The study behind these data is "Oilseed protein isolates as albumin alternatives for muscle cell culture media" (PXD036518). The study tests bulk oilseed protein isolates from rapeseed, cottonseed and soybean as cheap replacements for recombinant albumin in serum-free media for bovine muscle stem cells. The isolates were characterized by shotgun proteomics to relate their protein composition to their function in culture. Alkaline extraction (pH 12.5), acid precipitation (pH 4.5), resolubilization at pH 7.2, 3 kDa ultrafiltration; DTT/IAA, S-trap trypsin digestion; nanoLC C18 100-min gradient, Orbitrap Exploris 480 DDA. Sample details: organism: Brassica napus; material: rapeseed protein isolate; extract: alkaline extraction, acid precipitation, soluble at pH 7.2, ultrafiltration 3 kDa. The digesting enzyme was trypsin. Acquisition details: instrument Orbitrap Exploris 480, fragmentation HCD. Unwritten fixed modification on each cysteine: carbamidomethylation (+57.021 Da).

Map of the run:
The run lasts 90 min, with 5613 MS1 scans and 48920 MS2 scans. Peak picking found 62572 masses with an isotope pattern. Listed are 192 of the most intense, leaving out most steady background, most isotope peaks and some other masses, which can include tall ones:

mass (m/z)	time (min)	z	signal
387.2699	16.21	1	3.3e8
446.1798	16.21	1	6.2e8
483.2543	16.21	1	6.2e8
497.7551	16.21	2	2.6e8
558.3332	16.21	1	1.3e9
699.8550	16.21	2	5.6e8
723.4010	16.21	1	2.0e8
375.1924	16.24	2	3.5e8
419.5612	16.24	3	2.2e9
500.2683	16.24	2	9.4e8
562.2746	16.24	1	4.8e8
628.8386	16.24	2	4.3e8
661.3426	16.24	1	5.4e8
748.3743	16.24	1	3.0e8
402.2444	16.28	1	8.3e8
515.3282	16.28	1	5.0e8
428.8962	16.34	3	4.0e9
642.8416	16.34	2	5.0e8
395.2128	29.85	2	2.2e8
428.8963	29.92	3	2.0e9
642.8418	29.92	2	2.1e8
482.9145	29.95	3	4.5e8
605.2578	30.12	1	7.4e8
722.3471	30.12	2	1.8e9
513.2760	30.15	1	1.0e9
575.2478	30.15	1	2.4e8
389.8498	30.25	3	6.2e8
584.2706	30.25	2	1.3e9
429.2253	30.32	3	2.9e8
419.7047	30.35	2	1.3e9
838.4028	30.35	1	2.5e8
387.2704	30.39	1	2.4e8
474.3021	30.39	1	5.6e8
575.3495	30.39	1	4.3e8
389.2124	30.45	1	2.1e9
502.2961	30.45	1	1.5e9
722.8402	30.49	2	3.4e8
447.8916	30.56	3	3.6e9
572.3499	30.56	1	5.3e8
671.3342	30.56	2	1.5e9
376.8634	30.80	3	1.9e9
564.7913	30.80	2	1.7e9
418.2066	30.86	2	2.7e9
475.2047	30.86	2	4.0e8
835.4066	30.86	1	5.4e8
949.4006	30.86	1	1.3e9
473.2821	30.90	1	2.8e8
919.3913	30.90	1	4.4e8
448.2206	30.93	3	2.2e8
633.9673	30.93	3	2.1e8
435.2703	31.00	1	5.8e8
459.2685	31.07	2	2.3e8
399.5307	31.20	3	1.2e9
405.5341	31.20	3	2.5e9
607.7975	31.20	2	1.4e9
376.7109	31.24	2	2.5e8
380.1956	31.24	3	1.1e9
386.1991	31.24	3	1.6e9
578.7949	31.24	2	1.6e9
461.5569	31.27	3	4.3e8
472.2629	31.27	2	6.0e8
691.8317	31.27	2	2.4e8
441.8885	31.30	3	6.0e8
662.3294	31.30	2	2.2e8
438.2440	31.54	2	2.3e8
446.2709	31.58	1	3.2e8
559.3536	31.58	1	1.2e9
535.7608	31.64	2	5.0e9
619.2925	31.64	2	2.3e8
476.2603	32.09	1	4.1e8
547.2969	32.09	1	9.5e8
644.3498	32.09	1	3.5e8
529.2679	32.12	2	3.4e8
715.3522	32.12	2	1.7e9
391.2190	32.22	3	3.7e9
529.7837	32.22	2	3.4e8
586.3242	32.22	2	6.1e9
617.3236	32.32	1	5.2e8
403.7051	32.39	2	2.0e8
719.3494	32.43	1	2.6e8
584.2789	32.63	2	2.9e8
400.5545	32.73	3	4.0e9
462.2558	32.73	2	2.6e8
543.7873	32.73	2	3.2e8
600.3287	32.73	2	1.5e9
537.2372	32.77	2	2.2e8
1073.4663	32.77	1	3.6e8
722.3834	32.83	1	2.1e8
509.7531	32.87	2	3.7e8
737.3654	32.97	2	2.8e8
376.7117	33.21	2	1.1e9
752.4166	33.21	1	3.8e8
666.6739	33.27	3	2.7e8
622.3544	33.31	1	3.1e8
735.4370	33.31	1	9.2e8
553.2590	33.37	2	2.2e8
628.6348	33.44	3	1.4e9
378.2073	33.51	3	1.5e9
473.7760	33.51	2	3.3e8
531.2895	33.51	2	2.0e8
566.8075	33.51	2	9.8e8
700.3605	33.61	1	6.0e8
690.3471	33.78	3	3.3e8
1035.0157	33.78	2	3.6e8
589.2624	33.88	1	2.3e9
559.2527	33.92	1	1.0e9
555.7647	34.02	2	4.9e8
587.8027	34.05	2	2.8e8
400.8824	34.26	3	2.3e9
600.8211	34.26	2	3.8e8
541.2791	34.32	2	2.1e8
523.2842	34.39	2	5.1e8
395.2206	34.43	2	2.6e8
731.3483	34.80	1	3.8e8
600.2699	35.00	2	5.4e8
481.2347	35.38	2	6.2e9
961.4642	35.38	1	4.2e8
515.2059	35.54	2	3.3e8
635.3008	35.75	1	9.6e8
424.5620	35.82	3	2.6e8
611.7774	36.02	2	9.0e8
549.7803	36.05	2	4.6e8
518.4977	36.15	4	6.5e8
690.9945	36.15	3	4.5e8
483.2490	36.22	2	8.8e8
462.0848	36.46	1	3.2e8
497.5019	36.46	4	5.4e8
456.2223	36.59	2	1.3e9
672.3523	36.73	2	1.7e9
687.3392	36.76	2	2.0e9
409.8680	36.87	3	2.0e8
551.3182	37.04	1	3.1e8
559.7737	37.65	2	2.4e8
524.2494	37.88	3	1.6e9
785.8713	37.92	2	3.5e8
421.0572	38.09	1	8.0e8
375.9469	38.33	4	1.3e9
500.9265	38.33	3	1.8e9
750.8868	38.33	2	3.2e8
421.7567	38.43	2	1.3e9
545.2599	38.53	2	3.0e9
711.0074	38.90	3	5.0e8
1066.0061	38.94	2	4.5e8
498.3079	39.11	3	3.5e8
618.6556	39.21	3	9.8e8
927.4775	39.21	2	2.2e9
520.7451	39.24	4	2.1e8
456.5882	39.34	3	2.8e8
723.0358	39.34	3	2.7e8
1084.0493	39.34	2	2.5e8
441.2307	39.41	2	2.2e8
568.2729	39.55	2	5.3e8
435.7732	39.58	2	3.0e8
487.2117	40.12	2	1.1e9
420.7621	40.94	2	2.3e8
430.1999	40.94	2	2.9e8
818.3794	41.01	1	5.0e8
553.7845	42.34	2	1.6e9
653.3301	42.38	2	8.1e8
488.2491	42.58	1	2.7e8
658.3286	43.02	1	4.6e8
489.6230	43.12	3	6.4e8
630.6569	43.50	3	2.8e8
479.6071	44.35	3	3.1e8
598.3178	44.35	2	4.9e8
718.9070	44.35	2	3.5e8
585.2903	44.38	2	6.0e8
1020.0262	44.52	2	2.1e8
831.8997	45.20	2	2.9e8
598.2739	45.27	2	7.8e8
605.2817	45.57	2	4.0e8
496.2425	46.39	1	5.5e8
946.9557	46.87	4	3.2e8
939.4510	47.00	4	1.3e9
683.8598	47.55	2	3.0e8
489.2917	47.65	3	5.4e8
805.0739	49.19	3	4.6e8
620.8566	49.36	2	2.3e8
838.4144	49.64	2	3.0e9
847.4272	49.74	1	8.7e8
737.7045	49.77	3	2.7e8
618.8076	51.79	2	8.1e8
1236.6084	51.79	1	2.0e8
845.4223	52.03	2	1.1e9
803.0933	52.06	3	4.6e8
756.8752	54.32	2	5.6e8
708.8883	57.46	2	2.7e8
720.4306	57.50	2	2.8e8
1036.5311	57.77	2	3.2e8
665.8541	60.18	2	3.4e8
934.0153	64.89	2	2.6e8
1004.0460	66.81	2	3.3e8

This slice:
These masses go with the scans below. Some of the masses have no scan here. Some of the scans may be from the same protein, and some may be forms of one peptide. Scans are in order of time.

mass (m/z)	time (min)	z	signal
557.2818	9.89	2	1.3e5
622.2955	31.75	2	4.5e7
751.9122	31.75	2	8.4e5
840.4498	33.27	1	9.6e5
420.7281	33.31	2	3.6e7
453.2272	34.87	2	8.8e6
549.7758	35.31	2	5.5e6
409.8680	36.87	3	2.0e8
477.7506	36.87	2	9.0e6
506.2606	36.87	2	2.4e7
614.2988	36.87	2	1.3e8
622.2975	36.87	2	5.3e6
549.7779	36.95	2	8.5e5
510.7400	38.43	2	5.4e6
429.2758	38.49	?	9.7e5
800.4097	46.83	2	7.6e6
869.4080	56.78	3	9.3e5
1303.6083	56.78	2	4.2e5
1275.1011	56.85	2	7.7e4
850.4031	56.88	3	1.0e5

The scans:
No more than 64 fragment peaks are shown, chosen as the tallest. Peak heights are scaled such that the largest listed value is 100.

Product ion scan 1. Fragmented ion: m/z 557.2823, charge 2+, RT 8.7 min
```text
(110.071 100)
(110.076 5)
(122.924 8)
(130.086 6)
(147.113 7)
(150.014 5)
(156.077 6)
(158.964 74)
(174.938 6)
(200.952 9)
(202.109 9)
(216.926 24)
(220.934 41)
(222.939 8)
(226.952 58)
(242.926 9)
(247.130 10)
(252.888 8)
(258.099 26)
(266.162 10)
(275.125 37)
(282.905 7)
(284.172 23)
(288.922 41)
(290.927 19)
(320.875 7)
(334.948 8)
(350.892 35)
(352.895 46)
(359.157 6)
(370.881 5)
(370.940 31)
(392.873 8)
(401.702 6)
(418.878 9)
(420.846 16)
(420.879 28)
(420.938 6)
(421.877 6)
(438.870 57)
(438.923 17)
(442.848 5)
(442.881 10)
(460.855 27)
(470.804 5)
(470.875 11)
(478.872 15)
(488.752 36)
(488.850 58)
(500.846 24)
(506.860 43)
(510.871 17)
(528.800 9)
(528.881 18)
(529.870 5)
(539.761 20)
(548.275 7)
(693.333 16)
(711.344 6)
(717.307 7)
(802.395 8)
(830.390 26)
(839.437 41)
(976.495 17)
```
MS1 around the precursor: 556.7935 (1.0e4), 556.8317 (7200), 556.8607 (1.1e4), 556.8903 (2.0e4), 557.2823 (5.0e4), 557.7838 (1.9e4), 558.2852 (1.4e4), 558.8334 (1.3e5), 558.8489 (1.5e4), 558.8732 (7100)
What each peak is: 110.071 immonium H, 130.086 y1-NH3, 147.113 y1, 247.130 a2, 266.162 y2-H2O, 275.125 b2, 284.172 y2, 359.157 b6^2, 488.752 y8^2, 548.275 precursor-H2O^2, 717.307 b6, 802.395 a7, 830.390 b7, 839.437 y7, 976.495 y8
Proposed sequence: HHGQEQLHK (prob. 98%)

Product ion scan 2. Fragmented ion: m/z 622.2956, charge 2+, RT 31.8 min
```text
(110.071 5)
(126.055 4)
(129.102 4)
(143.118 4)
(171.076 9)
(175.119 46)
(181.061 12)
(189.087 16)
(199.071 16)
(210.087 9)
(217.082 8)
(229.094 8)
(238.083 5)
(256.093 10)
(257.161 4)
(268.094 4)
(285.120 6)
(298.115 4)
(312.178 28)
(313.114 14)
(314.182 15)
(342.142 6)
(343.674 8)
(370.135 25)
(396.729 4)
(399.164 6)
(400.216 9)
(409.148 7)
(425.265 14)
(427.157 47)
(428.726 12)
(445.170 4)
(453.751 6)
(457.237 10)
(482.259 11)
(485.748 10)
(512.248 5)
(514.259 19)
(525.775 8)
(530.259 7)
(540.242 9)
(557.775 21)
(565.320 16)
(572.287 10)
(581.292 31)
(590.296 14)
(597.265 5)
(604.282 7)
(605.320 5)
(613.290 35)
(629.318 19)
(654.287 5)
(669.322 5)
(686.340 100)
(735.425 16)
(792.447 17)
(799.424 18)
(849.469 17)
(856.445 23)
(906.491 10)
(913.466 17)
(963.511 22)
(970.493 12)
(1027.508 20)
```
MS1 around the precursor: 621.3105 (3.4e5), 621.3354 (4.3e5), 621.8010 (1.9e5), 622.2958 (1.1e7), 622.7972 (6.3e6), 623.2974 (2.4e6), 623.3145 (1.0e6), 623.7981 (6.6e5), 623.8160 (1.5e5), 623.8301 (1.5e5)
What each peak is: 110.071 immonium H, 175.119 y1, 189.087 a2, 199.071 b2-H2O, 217.082 b2, 229.094 int. GGGG, 256.093 b3-H2O, 312.178 y2, 313.114 b4-H2O, 343.674 y6^2, 370.135 b5-H2O, 396.729 y8-CH4SO^2, 400.216 y7^2, 425.265 y3, 427.157 b6-H2O, 428.726 y8^2, 445.170 b6, 453.751 y10-CH4SO^2, 457.237 y9^2, 482.259 y11-CH4SO^2, 485.748 y10^2, 514.259 y11^2, 525.775 y12-CH4SO^2, 540.242 b7-H2O, 557.775 y12^2, 565.320 y5-CH4SO, 590.296 precursor-CH4SO^2, 597.265 b8-H2O, 613.290 precursor-H2O^2, 629.318 y5, 654.287 b9-H2O, 686.340 y6, 735.425 y7-CH4SO, 792.447 y8-CH4SO, 799.424 y7, 849.469 y9-CH4SO, 856.445 y8, 906.491 y10-CH4SO, 913.466 y9, 963.511 y11-CH4SO, 970.493 y10, 1027.508 y11
Proposed sequence: ESGGGGLGGM[Oxidation]LHR (prob. 99%)

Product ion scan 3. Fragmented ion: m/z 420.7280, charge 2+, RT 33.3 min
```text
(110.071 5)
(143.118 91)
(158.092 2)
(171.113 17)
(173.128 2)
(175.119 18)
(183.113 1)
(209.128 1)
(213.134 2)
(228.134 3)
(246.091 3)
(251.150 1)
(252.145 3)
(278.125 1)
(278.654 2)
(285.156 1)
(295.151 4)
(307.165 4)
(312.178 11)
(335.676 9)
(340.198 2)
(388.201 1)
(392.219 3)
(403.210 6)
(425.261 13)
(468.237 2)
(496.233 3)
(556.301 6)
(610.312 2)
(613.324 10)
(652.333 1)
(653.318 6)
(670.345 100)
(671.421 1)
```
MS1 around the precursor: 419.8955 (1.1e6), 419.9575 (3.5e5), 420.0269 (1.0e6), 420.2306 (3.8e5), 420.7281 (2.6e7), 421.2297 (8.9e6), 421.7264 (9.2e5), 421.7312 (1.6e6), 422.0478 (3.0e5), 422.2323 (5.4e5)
Relative to scan 2, the neutral mass is about 403.14 Da lighter. The peaks in common include scan 2's y1, y2 and y3.
What each peak is: 110.071 immonium H, 143.118 a2, 158.092 y1-NH3, 171.113 b2, 175.119 y1, 228.134 b3, 246.091 int. GGM, 251.150 int. LH, 278.654 y4^2, 285.156 b4, 295.151 y2-NH3, 307.165 y5^2, 312.178 y2, 335.676 y6^2, 392.219 y7^2, 425.261 y3, 556.301 y4, 613.324 y5, 653.318 y6-NH3, 670.345 y6
Proposed sequence: GLGGMLHR (prob. 99%)

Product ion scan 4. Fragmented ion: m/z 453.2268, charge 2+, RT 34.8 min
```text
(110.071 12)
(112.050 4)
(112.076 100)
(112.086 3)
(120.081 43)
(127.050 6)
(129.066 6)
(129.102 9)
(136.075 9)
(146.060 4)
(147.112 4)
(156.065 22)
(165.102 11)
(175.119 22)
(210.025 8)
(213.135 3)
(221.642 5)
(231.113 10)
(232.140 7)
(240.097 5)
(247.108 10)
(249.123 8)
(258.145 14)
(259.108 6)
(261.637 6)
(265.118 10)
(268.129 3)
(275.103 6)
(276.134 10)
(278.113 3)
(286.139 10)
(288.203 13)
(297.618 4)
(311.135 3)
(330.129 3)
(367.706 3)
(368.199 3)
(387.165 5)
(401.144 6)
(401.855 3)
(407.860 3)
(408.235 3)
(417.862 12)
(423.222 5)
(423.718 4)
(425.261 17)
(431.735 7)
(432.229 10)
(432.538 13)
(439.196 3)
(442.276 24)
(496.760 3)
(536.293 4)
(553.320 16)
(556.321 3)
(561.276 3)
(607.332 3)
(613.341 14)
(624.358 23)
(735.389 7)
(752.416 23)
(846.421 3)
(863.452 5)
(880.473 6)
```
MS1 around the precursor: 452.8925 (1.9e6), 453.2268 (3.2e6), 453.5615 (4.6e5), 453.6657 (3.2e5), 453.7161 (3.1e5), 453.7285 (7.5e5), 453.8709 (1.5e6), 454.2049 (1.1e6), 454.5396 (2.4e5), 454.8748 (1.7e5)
What each peak is: 112.086 immonium R-NH3, 136.075 immonium Y, 175.119 y1, 221.642 y4^2, 232.140 y2, 265.118 a2, 275.103 b2-H2O, 442.276 y4, 556.321 y5, 613.341 y6
Proposed sequence: EYGNPIGR (prob. 99%)

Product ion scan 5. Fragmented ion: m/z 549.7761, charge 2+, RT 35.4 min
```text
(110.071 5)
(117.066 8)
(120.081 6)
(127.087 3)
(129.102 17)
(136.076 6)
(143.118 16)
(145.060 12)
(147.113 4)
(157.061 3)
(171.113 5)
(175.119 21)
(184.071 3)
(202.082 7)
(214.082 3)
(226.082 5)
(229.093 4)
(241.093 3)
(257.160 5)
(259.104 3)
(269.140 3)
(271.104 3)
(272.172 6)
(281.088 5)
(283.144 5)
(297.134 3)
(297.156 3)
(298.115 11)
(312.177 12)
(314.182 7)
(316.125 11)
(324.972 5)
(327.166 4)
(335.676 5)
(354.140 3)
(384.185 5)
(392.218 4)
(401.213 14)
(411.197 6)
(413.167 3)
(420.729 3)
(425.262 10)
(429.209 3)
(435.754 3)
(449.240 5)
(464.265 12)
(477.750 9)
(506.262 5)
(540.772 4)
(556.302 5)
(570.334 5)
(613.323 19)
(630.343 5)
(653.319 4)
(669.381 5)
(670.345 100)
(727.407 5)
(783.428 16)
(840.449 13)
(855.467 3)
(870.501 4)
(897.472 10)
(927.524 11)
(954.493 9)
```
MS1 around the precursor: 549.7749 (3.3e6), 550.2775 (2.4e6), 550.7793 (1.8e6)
Against scan 3, this peptide measures about 258.10 Da heavier. The peaks in common include that scan's y1, y2, y3, y4, y5, y6, y6^2 and y7^2. Moved by the same mass: that scan's b2 to 429.209 (b6 here).
What each peak is: 110.071 immonium H, 117.066 a2, 143.118 int. GL-CO, 145.060 b2, 171.113 int. GL, 175.119 y1, 184.071 b3-H2O, 202.082 b3, 229.093 int. GGGG, 241.093 b4-H2O, 259.104 b4, 298.115 b5-H2O, 312.177 y2, 316.125 b5, 327.166 y6-NH3^2, 335.676 y6^2, 392.218 y7^2, 401.213 a6, 411.197 b6-H2O, 420.729 y8^2, 425.262 y3, 429.209 b6, 449.240 y9^2, 477.750 y10^2, 506.262 y11^2, 540.772 precursor-H2O^2, 556.302 y4, 613.323 y5, 653.319 y6-NH3, 670.345 y6, 783.428 y7, 840.449 y8, 897.472 y9, 954.493 y10
Proposed sequence: SGGGGLGGMLHR (prob. 99%)

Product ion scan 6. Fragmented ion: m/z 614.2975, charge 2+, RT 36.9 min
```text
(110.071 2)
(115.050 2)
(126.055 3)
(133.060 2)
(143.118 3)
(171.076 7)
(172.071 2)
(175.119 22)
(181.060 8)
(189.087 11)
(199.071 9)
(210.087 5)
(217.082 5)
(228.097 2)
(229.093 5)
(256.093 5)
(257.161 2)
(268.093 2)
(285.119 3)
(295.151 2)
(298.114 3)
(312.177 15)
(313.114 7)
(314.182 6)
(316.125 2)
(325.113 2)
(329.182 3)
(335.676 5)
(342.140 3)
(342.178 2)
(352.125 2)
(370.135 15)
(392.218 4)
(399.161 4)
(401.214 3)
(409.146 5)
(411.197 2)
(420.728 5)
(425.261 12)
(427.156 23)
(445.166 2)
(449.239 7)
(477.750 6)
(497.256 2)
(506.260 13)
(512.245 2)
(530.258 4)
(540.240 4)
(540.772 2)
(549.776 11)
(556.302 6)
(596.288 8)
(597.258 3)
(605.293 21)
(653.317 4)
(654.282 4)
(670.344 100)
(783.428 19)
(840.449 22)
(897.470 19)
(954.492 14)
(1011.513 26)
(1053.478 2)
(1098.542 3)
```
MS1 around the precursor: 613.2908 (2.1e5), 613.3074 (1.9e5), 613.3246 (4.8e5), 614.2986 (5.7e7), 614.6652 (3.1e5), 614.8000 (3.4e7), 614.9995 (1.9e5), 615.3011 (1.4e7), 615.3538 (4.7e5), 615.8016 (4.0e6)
Compared with scan 2, this peptide measures about 16.00 Da lighter. Recurring here: scan 2's b2, b6, y1, y2 and y3. Moved by the same mass, divided by the ion's charge: scan 2's y6 to 670.344, y6^2 to 335.676, y7 to 783.428, y7^2 to 392.218, y8 to 840.449.
What each peak is: 110.071 immonium H, 115.050 int. GG, 172.071 int. GGG, 175.119 y1, 189.087 a2, 199.071 b2-H2O, 217.082 b2, 229.093 int. GGGG, 256.093 b3-H2O, 295.151 y2-NH3, 312.177 y2, 313.114 b4-H2O, 335.676 y6^2, 370.135 b5-H2O, 392.218 y7^2, 420.728 y8^2, 425.261 y3, 427.156 b6-H2O, 445.166 b6, 449.239 y9^2, 477.750 y10^2, 506.260 y11^2, 540.240 b7-H2O, 540.772 y12-H2O^2, 549.776 y12^2, 556.302 y4, 597.258 b8-H2O, 605.293 precursor-H2O^2, 653.317 y6-NH3, 654.282 b9-H2O, 670.344 y6, 783.428 y7, 840.449 y8, 897.470 y9, 954.492 y10, 1011.513 y11, 1053.478 b12, 1098.542 y12
Proposed sequence: ESGGGGLGGMLHR (prob. 99%)

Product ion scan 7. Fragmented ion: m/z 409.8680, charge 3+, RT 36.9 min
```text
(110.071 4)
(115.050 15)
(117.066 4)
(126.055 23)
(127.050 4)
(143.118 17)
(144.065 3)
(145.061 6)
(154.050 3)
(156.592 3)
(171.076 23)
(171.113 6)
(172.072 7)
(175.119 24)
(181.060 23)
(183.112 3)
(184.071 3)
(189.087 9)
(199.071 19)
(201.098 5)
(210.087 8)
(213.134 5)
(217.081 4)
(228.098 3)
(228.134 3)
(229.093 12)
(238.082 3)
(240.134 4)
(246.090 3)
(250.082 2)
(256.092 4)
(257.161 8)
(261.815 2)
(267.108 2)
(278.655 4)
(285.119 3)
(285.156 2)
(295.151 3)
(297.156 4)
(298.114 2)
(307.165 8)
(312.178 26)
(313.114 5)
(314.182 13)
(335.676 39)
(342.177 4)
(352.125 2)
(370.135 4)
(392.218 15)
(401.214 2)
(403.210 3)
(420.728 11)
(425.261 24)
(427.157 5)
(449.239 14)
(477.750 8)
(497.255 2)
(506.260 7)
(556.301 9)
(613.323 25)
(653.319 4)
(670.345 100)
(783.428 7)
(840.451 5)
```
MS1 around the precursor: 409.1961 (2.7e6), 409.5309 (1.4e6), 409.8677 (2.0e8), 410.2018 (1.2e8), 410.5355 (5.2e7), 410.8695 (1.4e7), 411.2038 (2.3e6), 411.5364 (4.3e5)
The same neutral mass as scan 6, in a different charge state and at about the same time. Recurring here: that scan's y6^2, y7, y7^2, y8, y8^2, y9^2, y10^2 and y11^2.
What each peak is: 110.071 immonium H, 115.050 int. GG, 117.066 int. SG-CO, 127.050 int. SG-H2O, 143.118 int. GL-CO, 145.061 int. SG, 156.592 y2^2, 171.113 int. GL, 172.072 int. GGG, 175.119 y1, 189.087 a2, 199.071 b2-H2O, 213.134 y3^2, 217.081 b2, 228.134 int. GGL, 229.093 int. GGGG, 246.090 int. GGM, 256.092 b3-H2O, 278.655 y4^2, 285.156 int. GGGL, 295.151 y2-NH3, 307.165 y5^2, 312.178 y2, 313.114 b4-H2O, 335.676 y6^2, 370.135 b5-H2O, 392.218 y7^2, 420.728 y8^2, 425.261 y3, 427.157 b6-H2O, 449.239 y9^2, 477.750 y10^2, 506.260 y11^2, 556.301 y4, 613.323 y5, 653.319 y6-NH3, 670.345 y6, 783.428 y7, 840.451 y8
Proposed sequence: ESGGGGLGGMLHR (prob. 99%)

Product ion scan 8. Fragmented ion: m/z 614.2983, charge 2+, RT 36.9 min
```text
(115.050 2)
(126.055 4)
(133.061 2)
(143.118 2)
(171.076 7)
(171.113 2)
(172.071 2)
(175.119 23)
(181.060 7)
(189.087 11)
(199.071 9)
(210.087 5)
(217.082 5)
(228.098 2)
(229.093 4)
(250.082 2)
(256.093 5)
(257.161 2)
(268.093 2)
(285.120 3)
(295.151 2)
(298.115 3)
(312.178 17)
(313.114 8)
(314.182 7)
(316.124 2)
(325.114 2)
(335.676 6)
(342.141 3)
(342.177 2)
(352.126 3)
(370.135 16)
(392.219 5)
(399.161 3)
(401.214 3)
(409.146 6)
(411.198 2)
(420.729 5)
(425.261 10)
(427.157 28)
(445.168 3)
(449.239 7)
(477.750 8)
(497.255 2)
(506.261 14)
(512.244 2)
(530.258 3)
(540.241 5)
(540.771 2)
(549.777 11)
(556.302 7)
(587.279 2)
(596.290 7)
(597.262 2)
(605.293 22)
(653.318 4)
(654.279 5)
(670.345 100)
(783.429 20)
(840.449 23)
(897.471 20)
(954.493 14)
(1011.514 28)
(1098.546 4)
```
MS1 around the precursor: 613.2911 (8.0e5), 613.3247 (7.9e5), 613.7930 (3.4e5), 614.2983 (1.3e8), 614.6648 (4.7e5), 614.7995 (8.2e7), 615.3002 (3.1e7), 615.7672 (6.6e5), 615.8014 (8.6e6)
The same neutral mass as scan 7, in a different charge state and at about the same time. The peaks in common include that scan's y6^2, y7, y7^2, y8, y8^2, y9^2, y10^2 and y11^2.
What each peak is: 115.050 int. GG, 143.118 int. GL-CO, 171.113 int. GL, 172.071 int. GGG, 175.119 y1, 189.087 a2, 199.071 b2-H2O, 217.082 b2, 229.093 int. GGGG, 256.093 b3-H2O, 295.151 y2-NH3, 312.178 y2, 313.114 b4-H2O, 335.676 y6^2, 370.135 b5-H2O, 392.219 y7^2, 420.729 y8^2, 425.261 y3, 427.157 b6-H2O, 445.168 b6, 449.239 y9^2, 477.750 y10^2, 506.261 y11^2, 540.241 b7-H2O, 540.771 y12-H2O^2, 549.777 y12^2, 556.302 y4, 597.262 b8-H2O, 605.293 precursor-H2O^2, 653.318 y6-NH3, 654.279 b9-H2O, 670.345 y6, 783.429 y7, 840.449 y8, 897.471 y9, 954.493 y10, 1011.514 y11, 1098.546 y12
Proposed sequence: ESGGGGLGGMLHR (prob. 99%)

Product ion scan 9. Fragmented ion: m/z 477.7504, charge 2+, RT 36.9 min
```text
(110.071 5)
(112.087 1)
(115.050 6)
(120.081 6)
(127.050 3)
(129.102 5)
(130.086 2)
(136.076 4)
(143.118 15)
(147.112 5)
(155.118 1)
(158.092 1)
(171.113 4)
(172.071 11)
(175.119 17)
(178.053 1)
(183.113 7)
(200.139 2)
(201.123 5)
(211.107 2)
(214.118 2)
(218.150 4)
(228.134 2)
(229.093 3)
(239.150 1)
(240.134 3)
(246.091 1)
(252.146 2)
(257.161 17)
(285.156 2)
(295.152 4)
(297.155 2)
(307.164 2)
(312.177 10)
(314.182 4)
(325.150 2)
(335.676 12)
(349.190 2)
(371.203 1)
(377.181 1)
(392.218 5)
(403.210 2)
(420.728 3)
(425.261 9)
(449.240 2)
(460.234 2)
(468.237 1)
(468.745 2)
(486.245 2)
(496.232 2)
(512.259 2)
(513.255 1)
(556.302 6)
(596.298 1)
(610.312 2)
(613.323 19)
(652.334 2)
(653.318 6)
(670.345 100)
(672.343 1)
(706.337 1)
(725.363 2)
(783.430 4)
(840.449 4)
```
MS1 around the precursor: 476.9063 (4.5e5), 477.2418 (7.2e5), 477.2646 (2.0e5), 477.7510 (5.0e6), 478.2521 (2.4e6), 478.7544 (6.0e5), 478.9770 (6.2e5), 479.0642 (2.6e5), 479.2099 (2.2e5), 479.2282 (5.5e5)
Relative to scan 3, this peptide measures about 114.04 Da heavier. The peaks in common include scan 3's y2, y3, y4, y5, y5^2, y6, y6^2 and y7^2. Shifted by that mass: scan 3's b2 to 285.156 (b4 here).
What each peak is: 110.071 immonium H, 112.087 immonium R-NH3, 115.050 b2, 143.118 int. GL-CO, 158.092 y1-NH3, 171.113 int. GL, 172.071 b3, 175.119 y1, 228.134 int. GGL, 246.091 int. GGM, 257.161 a4, 285.156 b4, 295.152 y2-NH3, 307.164 y5^2, 312.177 y2, 335.676 y6^2, 392.218 y7^2, 420.728 y8^2, 425.261 y3, 449.240 y9^2, 468.745 precursor-H2O^2, 556.302 y4, 596.298 y5-NH3, 613.323 y5, 653.318 y6-NH3, 670.345 y6, 783.430 y7, 840.449 y8
Proposed sequence: GGGLGGMLHR (prob. 99%)

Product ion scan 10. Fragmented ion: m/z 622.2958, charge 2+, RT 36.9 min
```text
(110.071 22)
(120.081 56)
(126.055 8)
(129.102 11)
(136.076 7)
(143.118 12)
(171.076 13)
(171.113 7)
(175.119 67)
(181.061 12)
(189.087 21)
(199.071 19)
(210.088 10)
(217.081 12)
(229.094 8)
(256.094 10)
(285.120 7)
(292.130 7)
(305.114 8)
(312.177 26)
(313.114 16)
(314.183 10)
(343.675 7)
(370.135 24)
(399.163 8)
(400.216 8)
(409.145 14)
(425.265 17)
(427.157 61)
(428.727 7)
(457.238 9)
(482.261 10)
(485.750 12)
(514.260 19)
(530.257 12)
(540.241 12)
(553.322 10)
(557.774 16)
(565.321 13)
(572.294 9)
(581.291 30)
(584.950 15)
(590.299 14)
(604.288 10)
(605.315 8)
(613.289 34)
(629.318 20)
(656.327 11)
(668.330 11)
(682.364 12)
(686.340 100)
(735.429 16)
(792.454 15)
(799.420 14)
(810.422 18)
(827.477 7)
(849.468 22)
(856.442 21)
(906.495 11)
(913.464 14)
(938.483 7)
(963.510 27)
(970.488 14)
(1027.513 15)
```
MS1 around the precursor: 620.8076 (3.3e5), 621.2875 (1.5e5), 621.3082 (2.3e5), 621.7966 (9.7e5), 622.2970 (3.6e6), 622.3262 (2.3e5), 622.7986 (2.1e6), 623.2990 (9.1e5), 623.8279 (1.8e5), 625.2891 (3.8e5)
The same precursor as scan 2, but 5 min later. Recurring here: that scan's y8^2, y9, y9^2, y10, y10^2, y11, y11^2 and y12^2.
What each peak is: 110.071 immonium H, 143.118 int. GL-CO, 171.113 int. GL, 175.119 y1, 189.087 a2, 199.071 b2-H2O, 217.081 b2, 229.094 int. GGGG, 256.094 b3-H2O, 312.177 y2, 313.114 b4-H2O, 343.675 y6^2, 370.135 b5-H2O, 400.216 y7^2, 425.265 y3, 427.157 b6-H2O, 428.727 y8^2, 457.238 y9^2, 482.261 y11-CH4SO^2, 485.750 y10^2, 514.260 y11^2, 540.241 b7-H2O, 557.774 y12^2, 565.321 y5-CH4SO, 572.294 y4, 590.299 precursor-CH4SO^2, 613.289 precursor-H2O^2, 629.318 y5, 686.340 y6, 735.429 y7-CH4SO, 799.420 y7, 849.468 y9-CH4SO, 856.442 y8, 906.495 y10-CH4SO, 913.464 y9, 963.510 y11-CH4SO, 970.488 y10, 1027.513 y11
Proposed sequence: ESGGGGLGGM[Oxidation]LHR (prob. 99%)

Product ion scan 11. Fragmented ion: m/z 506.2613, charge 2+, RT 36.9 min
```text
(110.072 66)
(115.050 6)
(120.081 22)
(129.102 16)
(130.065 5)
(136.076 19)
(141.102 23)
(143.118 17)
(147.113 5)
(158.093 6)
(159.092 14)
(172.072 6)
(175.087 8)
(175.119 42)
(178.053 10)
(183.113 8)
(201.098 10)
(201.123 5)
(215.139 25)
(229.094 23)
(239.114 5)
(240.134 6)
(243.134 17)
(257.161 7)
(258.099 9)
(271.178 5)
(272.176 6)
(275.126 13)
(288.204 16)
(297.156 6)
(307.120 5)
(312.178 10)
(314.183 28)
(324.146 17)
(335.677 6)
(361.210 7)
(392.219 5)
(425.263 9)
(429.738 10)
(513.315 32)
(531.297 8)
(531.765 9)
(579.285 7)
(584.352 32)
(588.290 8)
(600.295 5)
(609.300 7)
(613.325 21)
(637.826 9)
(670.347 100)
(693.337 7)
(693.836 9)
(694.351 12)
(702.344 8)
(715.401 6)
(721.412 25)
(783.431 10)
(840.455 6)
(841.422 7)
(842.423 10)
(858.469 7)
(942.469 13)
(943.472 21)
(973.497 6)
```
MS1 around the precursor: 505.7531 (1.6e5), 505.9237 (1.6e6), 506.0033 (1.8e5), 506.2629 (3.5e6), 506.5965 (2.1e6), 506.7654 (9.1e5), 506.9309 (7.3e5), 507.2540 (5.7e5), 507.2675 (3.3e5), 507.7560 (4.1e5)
Against scan 9, this peptide measures about 57.02 Da heavier. The two peak together, so the shorter may have broken off the longer in the ion source. Recurring here: scan 9's y2, y3, y5, y6, y6^2, y7, y7^2 and y8.
What each peak is: 110.072 immonium H, 115.050 b2, 158.093 y1-NH3, 172.072 b3, 175.119 y1, 201.098 a4, 229.094 b4, 312.178 y2, 335.677 y6^2, 392.219 y7^2, 425.263 y3, 613.325 y5, 670.347 y6, 783.431 y7, 840.455 y8
Proposed sequence: GGGGLGGMLHR (prob. 99%)

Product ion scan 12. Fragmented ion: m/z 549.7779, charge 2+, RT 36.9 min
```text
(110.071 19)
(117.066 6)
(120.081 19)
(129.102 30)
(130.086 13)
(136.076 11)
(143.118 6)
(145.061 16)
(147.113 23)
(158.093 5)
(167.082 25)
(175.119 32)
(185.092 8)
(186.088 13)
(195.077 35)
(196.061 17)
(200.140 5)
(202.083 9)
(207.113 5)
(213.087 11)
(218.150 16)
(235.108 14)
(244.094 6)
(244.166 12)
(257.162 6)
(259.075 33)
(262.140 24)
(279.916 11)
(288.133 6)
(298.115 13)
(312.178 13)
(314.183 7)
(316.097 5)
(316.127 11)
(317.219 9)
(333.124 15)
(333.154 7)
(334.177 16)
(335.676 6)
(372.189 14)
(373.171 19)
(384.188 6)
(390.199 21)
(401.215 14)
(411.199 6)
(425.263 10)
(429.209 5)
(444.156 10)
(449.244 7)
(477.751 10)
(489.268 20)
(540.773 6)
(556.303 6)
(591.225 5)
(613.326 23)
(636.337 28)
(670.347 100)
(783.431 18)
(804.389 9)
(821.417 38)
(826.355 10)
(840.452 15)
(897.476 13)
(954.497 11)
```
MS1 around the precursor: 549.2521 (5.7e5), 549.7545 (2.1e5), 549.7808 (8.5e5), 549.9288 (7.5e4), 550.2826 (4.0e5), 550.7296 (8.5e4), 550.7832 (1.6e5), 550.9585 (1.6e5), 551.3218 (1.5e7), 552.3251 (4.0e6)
The same precursor as scan 5, but 2 min later. The peaks in common include scan 5's y6, y6^2, y7, y8, y9, y9^2, y10 and y10^2.
What each peak is: 110.071 immonium H, 117.066 a2, 145.061 b2, 158.093 y1-NH3, 175.119 y1, 202.083 b3, 288.133 a5, 298.115 b5-H2O, 312.178 y2, 316.127 b5, 335.676 y6^2, 401.215 a6, 411.199 b6-H2O, 425.263 y3, 429.209 b6, 449.244 y9^2, 477.751 y10^2, 540.773 precursor-H2O^2, 556.303 y4, 613.326 y5, 670.347 y6, 783.431 y7, 840.452 y8, 897.476 y9, 954.497 y10
Proposed sequence: SGGGGLGGMLHR (prob. 99%)

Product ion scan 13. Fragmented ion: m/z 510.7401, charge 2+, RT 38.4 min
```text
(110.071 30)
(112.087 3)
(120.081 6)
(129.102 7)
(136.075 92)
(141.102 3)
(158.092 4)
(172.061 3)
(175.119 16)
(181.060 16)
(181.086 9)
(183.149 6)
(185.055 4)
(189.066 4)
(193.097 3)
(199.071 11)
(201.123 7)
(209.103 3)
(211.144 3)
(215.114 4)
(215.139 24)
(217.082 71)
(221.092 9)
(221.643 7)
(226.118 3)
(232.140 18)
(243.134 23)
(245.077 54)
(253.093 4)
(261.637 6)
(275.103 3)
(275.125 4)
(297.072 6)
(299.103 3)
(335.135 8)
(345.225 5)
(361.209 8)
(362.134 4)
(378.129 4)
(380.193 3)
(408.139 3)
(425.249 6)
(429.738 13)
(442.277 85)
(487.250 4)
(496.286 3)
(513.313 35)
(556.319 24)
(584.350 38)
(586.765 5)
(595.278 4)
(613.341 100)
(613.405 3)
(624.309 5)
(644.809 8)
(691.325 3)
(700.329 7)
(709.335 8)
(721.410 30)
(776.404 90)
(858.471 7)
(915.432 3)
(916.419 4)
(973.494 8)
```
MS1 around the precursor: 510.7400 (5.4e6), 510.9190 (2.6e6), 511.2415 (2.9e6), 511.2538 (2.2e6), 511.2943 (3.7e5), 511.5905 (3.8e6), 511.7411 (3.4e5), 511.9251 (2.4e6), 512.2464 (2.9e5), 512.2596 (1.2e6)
Against scan 4, this peptide measures about 115.03 Da heavier. Shared peaks include that scan's y1, y2, y4, y4^2, y5 and y6.
What each peak is: 112.087 immonium R-NH3, 136.075 immonium Y, 158.092 y1-NH3, 175.119 y1, 183.149 int. PI-CO, 193.097 int. YG-CO, 211.144 int. PI, 215.114 y2-NH3, 217.082 a2, 221.092 int. YG, 221.643 y4^2, 232.140 y2, 245.077 b2, 335.135 int. YGN, 345.225 y3, 380.193 y7-NH3^2, 408.139 b3, 425.249 y4-NH3, 442.277 y4, 556.319 y5, 613.341 y6, 776.404 y7
Proposed sequence: DEYGNPIGR (prob. 99%)

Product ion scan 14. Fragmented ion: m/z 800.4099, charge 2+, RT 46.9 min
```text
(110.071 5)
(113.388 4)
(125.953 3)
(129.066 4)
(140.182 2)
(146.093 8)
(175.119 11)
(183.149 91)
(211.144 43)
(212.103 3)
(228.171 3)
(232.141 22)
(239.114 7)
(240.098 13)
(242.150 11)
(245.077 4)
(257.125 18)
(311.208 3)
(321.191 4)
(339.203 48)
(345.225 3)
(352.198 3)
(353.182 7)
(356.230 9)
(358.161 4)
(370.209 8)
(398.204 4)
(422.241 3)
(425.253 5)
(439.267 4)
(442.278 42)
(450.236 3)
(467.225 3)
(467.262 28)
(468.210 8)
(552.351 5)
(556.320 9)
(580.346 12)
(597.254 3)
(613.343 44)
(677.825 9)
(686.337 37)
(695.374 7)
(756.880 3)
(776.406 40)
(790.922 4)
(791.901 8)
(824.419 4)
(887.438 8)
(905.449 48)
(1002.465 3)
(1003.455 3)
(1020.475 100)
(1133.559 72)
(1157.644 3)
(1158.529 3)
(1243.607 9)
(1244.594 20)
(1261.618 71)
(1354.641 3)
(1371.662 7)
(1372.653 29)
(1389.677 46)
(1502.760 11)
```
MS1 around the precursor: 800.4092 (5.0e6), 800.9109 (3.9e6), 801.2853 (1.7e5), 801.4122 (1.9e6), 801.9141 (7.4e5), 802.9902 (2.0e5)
Relative to scan 13, the neutral mass is about 579.34 Da heavier. Recurring here: scan 13's y1, y2, y3, y4, y5, y6 and y7. Shifted by that mass: scan 13's b2 to 824.419 (b7 here).
What each peak is: 175.119 y1, 183.149 a2, 211.144 b2, 212.103 int. NP, 232.141 y2, 242.150 int. IQ, 245.077 int. DE, 257.125 int. QQ, 311.208 a3, 321.191 b3-H2O, 339.203 b3, 345.225 y3, 358.161 int. LDE, 370.209 int. IQQ, 425.253 y4-NH3, 439.267 a4, 442.278 y4, 450.236 b4-NH3, 467.262 b4, 552.351 a5, 556.320 y5, 580.346 b5, 613.343 y6, 686.337 y12-H2O^2, 695.374 b6, 776.406 y7, 791.901 precursor-NH3^2, 824.419 b7, 887.438 y8-H2O, 905.449 y8, 1002.465 y9-H2O, 1003.455 y9-NH3, 1020.475 y9, 1133.559 y10, 1243.607 y11-H2O, 1244.594 y11-NH3, 1261.618 y11, 1371.662 y12-H2O, 1372.653 y12-NH3, 1389.677 y12, 1502.760 y13
Proposed sequence: PIQQLDEYGNPIGR (prob. 99%)

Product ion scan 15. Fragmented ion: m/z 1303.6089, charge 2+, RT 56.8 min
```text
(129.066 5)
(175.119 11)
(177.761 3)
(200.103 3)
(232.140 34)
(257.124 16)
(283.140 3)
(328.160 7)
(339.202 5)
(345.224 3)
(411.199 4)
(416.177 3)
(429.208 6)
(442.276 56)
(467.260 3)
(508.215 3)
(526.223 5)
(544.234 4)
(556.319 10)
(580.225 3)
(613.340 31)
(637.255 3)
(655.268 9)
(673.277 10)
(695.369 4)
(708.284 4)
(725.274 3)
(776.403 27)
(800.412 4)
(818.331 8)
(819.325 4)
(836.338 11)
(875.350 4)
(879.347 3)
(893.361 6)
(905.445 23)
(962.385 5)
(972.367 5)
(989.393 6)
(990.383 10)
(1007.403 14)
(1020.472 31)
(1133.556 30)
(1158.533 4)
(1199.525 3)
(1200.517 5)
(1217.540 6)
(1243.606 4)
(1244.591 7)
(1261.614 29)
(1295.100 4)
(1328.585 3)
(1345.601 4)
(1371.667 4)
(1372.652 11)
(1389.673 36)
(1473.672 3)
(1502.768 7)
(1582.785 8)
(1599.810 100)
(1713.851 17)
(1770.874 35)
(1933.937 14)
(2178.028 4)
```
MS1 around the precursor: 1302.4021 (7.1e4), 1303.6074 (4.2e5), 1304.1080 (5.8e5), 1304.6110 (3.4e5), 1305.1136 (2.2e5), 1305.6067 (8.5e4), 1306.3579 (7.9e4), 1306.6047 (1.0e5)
Relative to scan 14, this peptide measures about 1006.40 Da heavier. The peaks in common include that scan's y6, y7, y8, y9, y10, y11, y12 and y13. Moved by the same mass: scan 14's b2 to 1217.540 (b12 here), b3 to 1345.601 (b13 here).
What each peak is: 129.066 b2, 175.119 y1, 200.103 int. AQ, 232.140 y2, 257.124 b3, 328.160 b4, 339.202 int. PIQ, 345.224 y3, 411.199 b5-H2O, 416.177 int. QATD, 429.208 b5, 442.276 y4, 467.260 int. PIQQ, 526.223 b6-H2O, 544.234 b6, 556.319 y5, 613.340 y6, 655.268 b7-H2O, 673.277 b7, 695.369 int. PIQQLD, 776.403 y7, 800.412 y14^2, 818.331 b8-H2O, 836.338 b8, 875.350 b9-H2O, 893.361 b9, 905.445 y8, 989.393 b10-H2O, 990.383 b10-NH3, 1007.403 b10, 1020.472 y9, 1133.556 y10, 1199.525 b12-H2O, 1200.517 b12-NH3, 1217.540 b12, 1243.606 y11-H2O, 1244.591 y11-NH3, 1261.614 y11, 1295.100 precursor-NH3^2, 1345.601 b13, 1371.667 y12-H2O, 1372.652 y12-NH3, 1389.673 y12, 1502.768 y13, 1582.785 y14-NH3, 1599.810 y14, 1713.851 y15, 1770.874 y16, 1933.937 y17
Proposed sequence: GAQATDEYGNPIQQLDEYGNPIGR (prob. 99%)

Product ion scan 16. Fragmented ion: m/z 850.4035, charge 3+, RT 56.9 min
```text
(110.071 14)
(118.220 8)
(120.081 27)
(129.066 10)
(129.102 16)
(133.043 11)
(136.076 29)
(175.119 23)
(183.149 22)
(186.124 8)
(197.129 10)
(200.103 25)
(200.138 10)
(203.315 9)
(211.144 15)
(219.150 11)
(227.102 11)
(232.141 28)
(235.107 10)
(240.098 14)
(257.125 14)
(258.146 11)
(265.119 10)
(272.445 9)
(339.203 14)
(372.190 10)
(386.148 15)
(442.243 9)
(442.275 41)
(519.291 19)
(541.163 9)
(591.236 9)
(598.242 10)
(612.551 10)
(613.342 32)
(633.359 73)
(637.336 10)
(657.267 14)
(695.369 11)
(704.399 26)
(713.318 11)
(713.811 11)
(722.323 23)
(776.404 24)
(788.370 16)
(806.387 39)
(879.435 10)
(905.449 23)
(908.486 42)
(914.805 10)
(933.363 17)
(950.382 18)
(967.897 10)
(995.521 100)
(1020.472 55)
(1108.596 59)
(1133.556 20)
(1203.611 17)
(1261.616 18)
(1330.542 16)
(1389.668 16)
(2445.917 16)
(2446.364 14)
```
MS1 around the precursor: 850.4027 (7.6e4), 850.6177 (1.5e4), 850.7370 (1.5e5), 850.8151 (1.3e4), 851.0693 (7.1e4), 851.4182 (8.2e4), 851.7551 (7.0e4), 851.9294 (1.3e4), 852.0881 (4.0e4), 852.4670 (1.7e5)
Compared with scan 15, this peptide measures about 57.01 Da lighter. Recurring here: scan 15's y4, y6, y7, y8, y9, y10, y11 and y12. Shifted by that mass: scan 15's b3 to 200.103 (b2 here), b5 to 372.190 (b4 here), b10 to 950.382 (b9 here).
What each peak is: 136.076 immonium Y, 175.119 y1, 200.103 b2, 232.141 y2, 339.203 int. PIQ, 372.190 b4, 442.275 y4, 598.242 b6-H2O, 613.342 y6, 695.369 int. PIQQLD, 776.404 y7, 905.449 y8, 933.363 b9-NH3, 950.382 b9, 1020.472 y9, 1133.556 y10, 1261.616 y11, 1389.668 y12
Proposed sequence: AQATDEYGNPIQQLDEYGNPIGR (prob. 99%)

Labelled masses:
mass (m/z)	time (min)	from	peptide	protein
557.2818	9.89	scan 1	HHGQEQLHK	hypothetical protein (A0A816NPL7)
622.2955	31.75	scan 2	ESGGGGLGGM[Oxidation]LHR	hypothetical protein (A0A816NPL7)
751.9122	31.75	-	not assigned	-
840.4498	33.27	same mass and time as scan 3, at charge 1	GLGGMLHR	hypothetical protein (A0A816NPL7)
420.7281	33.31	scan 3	GLGGMLHR	hypothetical protein (A0A816NPL7)
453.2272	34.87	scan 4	EYGNPIGR	hypothetical protein (A0A816NPL7)
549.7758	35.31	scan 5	SGGGGLGGMLHR	hypothetical protein (A0A816NPL7)
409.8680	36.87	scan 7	ESGGGGLGGMLHR	hypothetical protein (A0A816NPL7)
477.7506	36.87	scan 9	GGGLGGMLHR	hypothetical protein (A0A816NPL7)
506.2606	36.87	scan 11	GGGGLGGMLHR	hypothetical protein (A0A816NPL7)
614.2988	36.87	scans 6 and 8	ESGGGGLGGMLHR	hypothetical protein (A0A816NPL7)
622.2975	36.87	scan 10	ESGGGGLGGM[Oxidation]LHR	hypothetical protein (A0A816NPL7)
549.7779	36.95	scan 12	SGGGGLGGMLHR	hypothetical protein (A0A816NPL7)
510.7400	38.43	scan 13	DEYGNPIGR	hypothetical protein (A0A816NPL7)
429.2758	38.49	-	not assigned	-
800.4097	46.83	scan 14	PIQQLDEYGNPIGR	hypothetical protein (A0A816NPL7)
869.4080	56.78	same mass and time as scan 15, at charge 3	GAQATDEYGNPIQQLDEYGNPIGR	hypothetical protein (A0A816NPL7)
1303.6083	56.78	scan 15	GAQATDEYGNPIQQLDEYGNPIGR	hypothetical protein (A0A816NPL7)
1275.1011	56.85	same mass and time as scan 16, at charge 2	AQATDEYGNPIQQLDEYGNPIGR	hypothetical protein (A0A816NPL7)
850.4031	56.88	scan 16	AQATDEYGNPIQQLDEYGNPIGR	hypothetical protein (A0A816NPL7)

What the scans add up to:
- Scans 1, 2, 3, 4, 5, 6, 7, 8, 9, 10, 11, 12, 13, 14, 15 and 16: 11 peptides of hypothetical protein (DARMORV10_A09P10080.1, A0A816NPL7). These scans cover residues 9-32 and 77-98 of its 179 residues.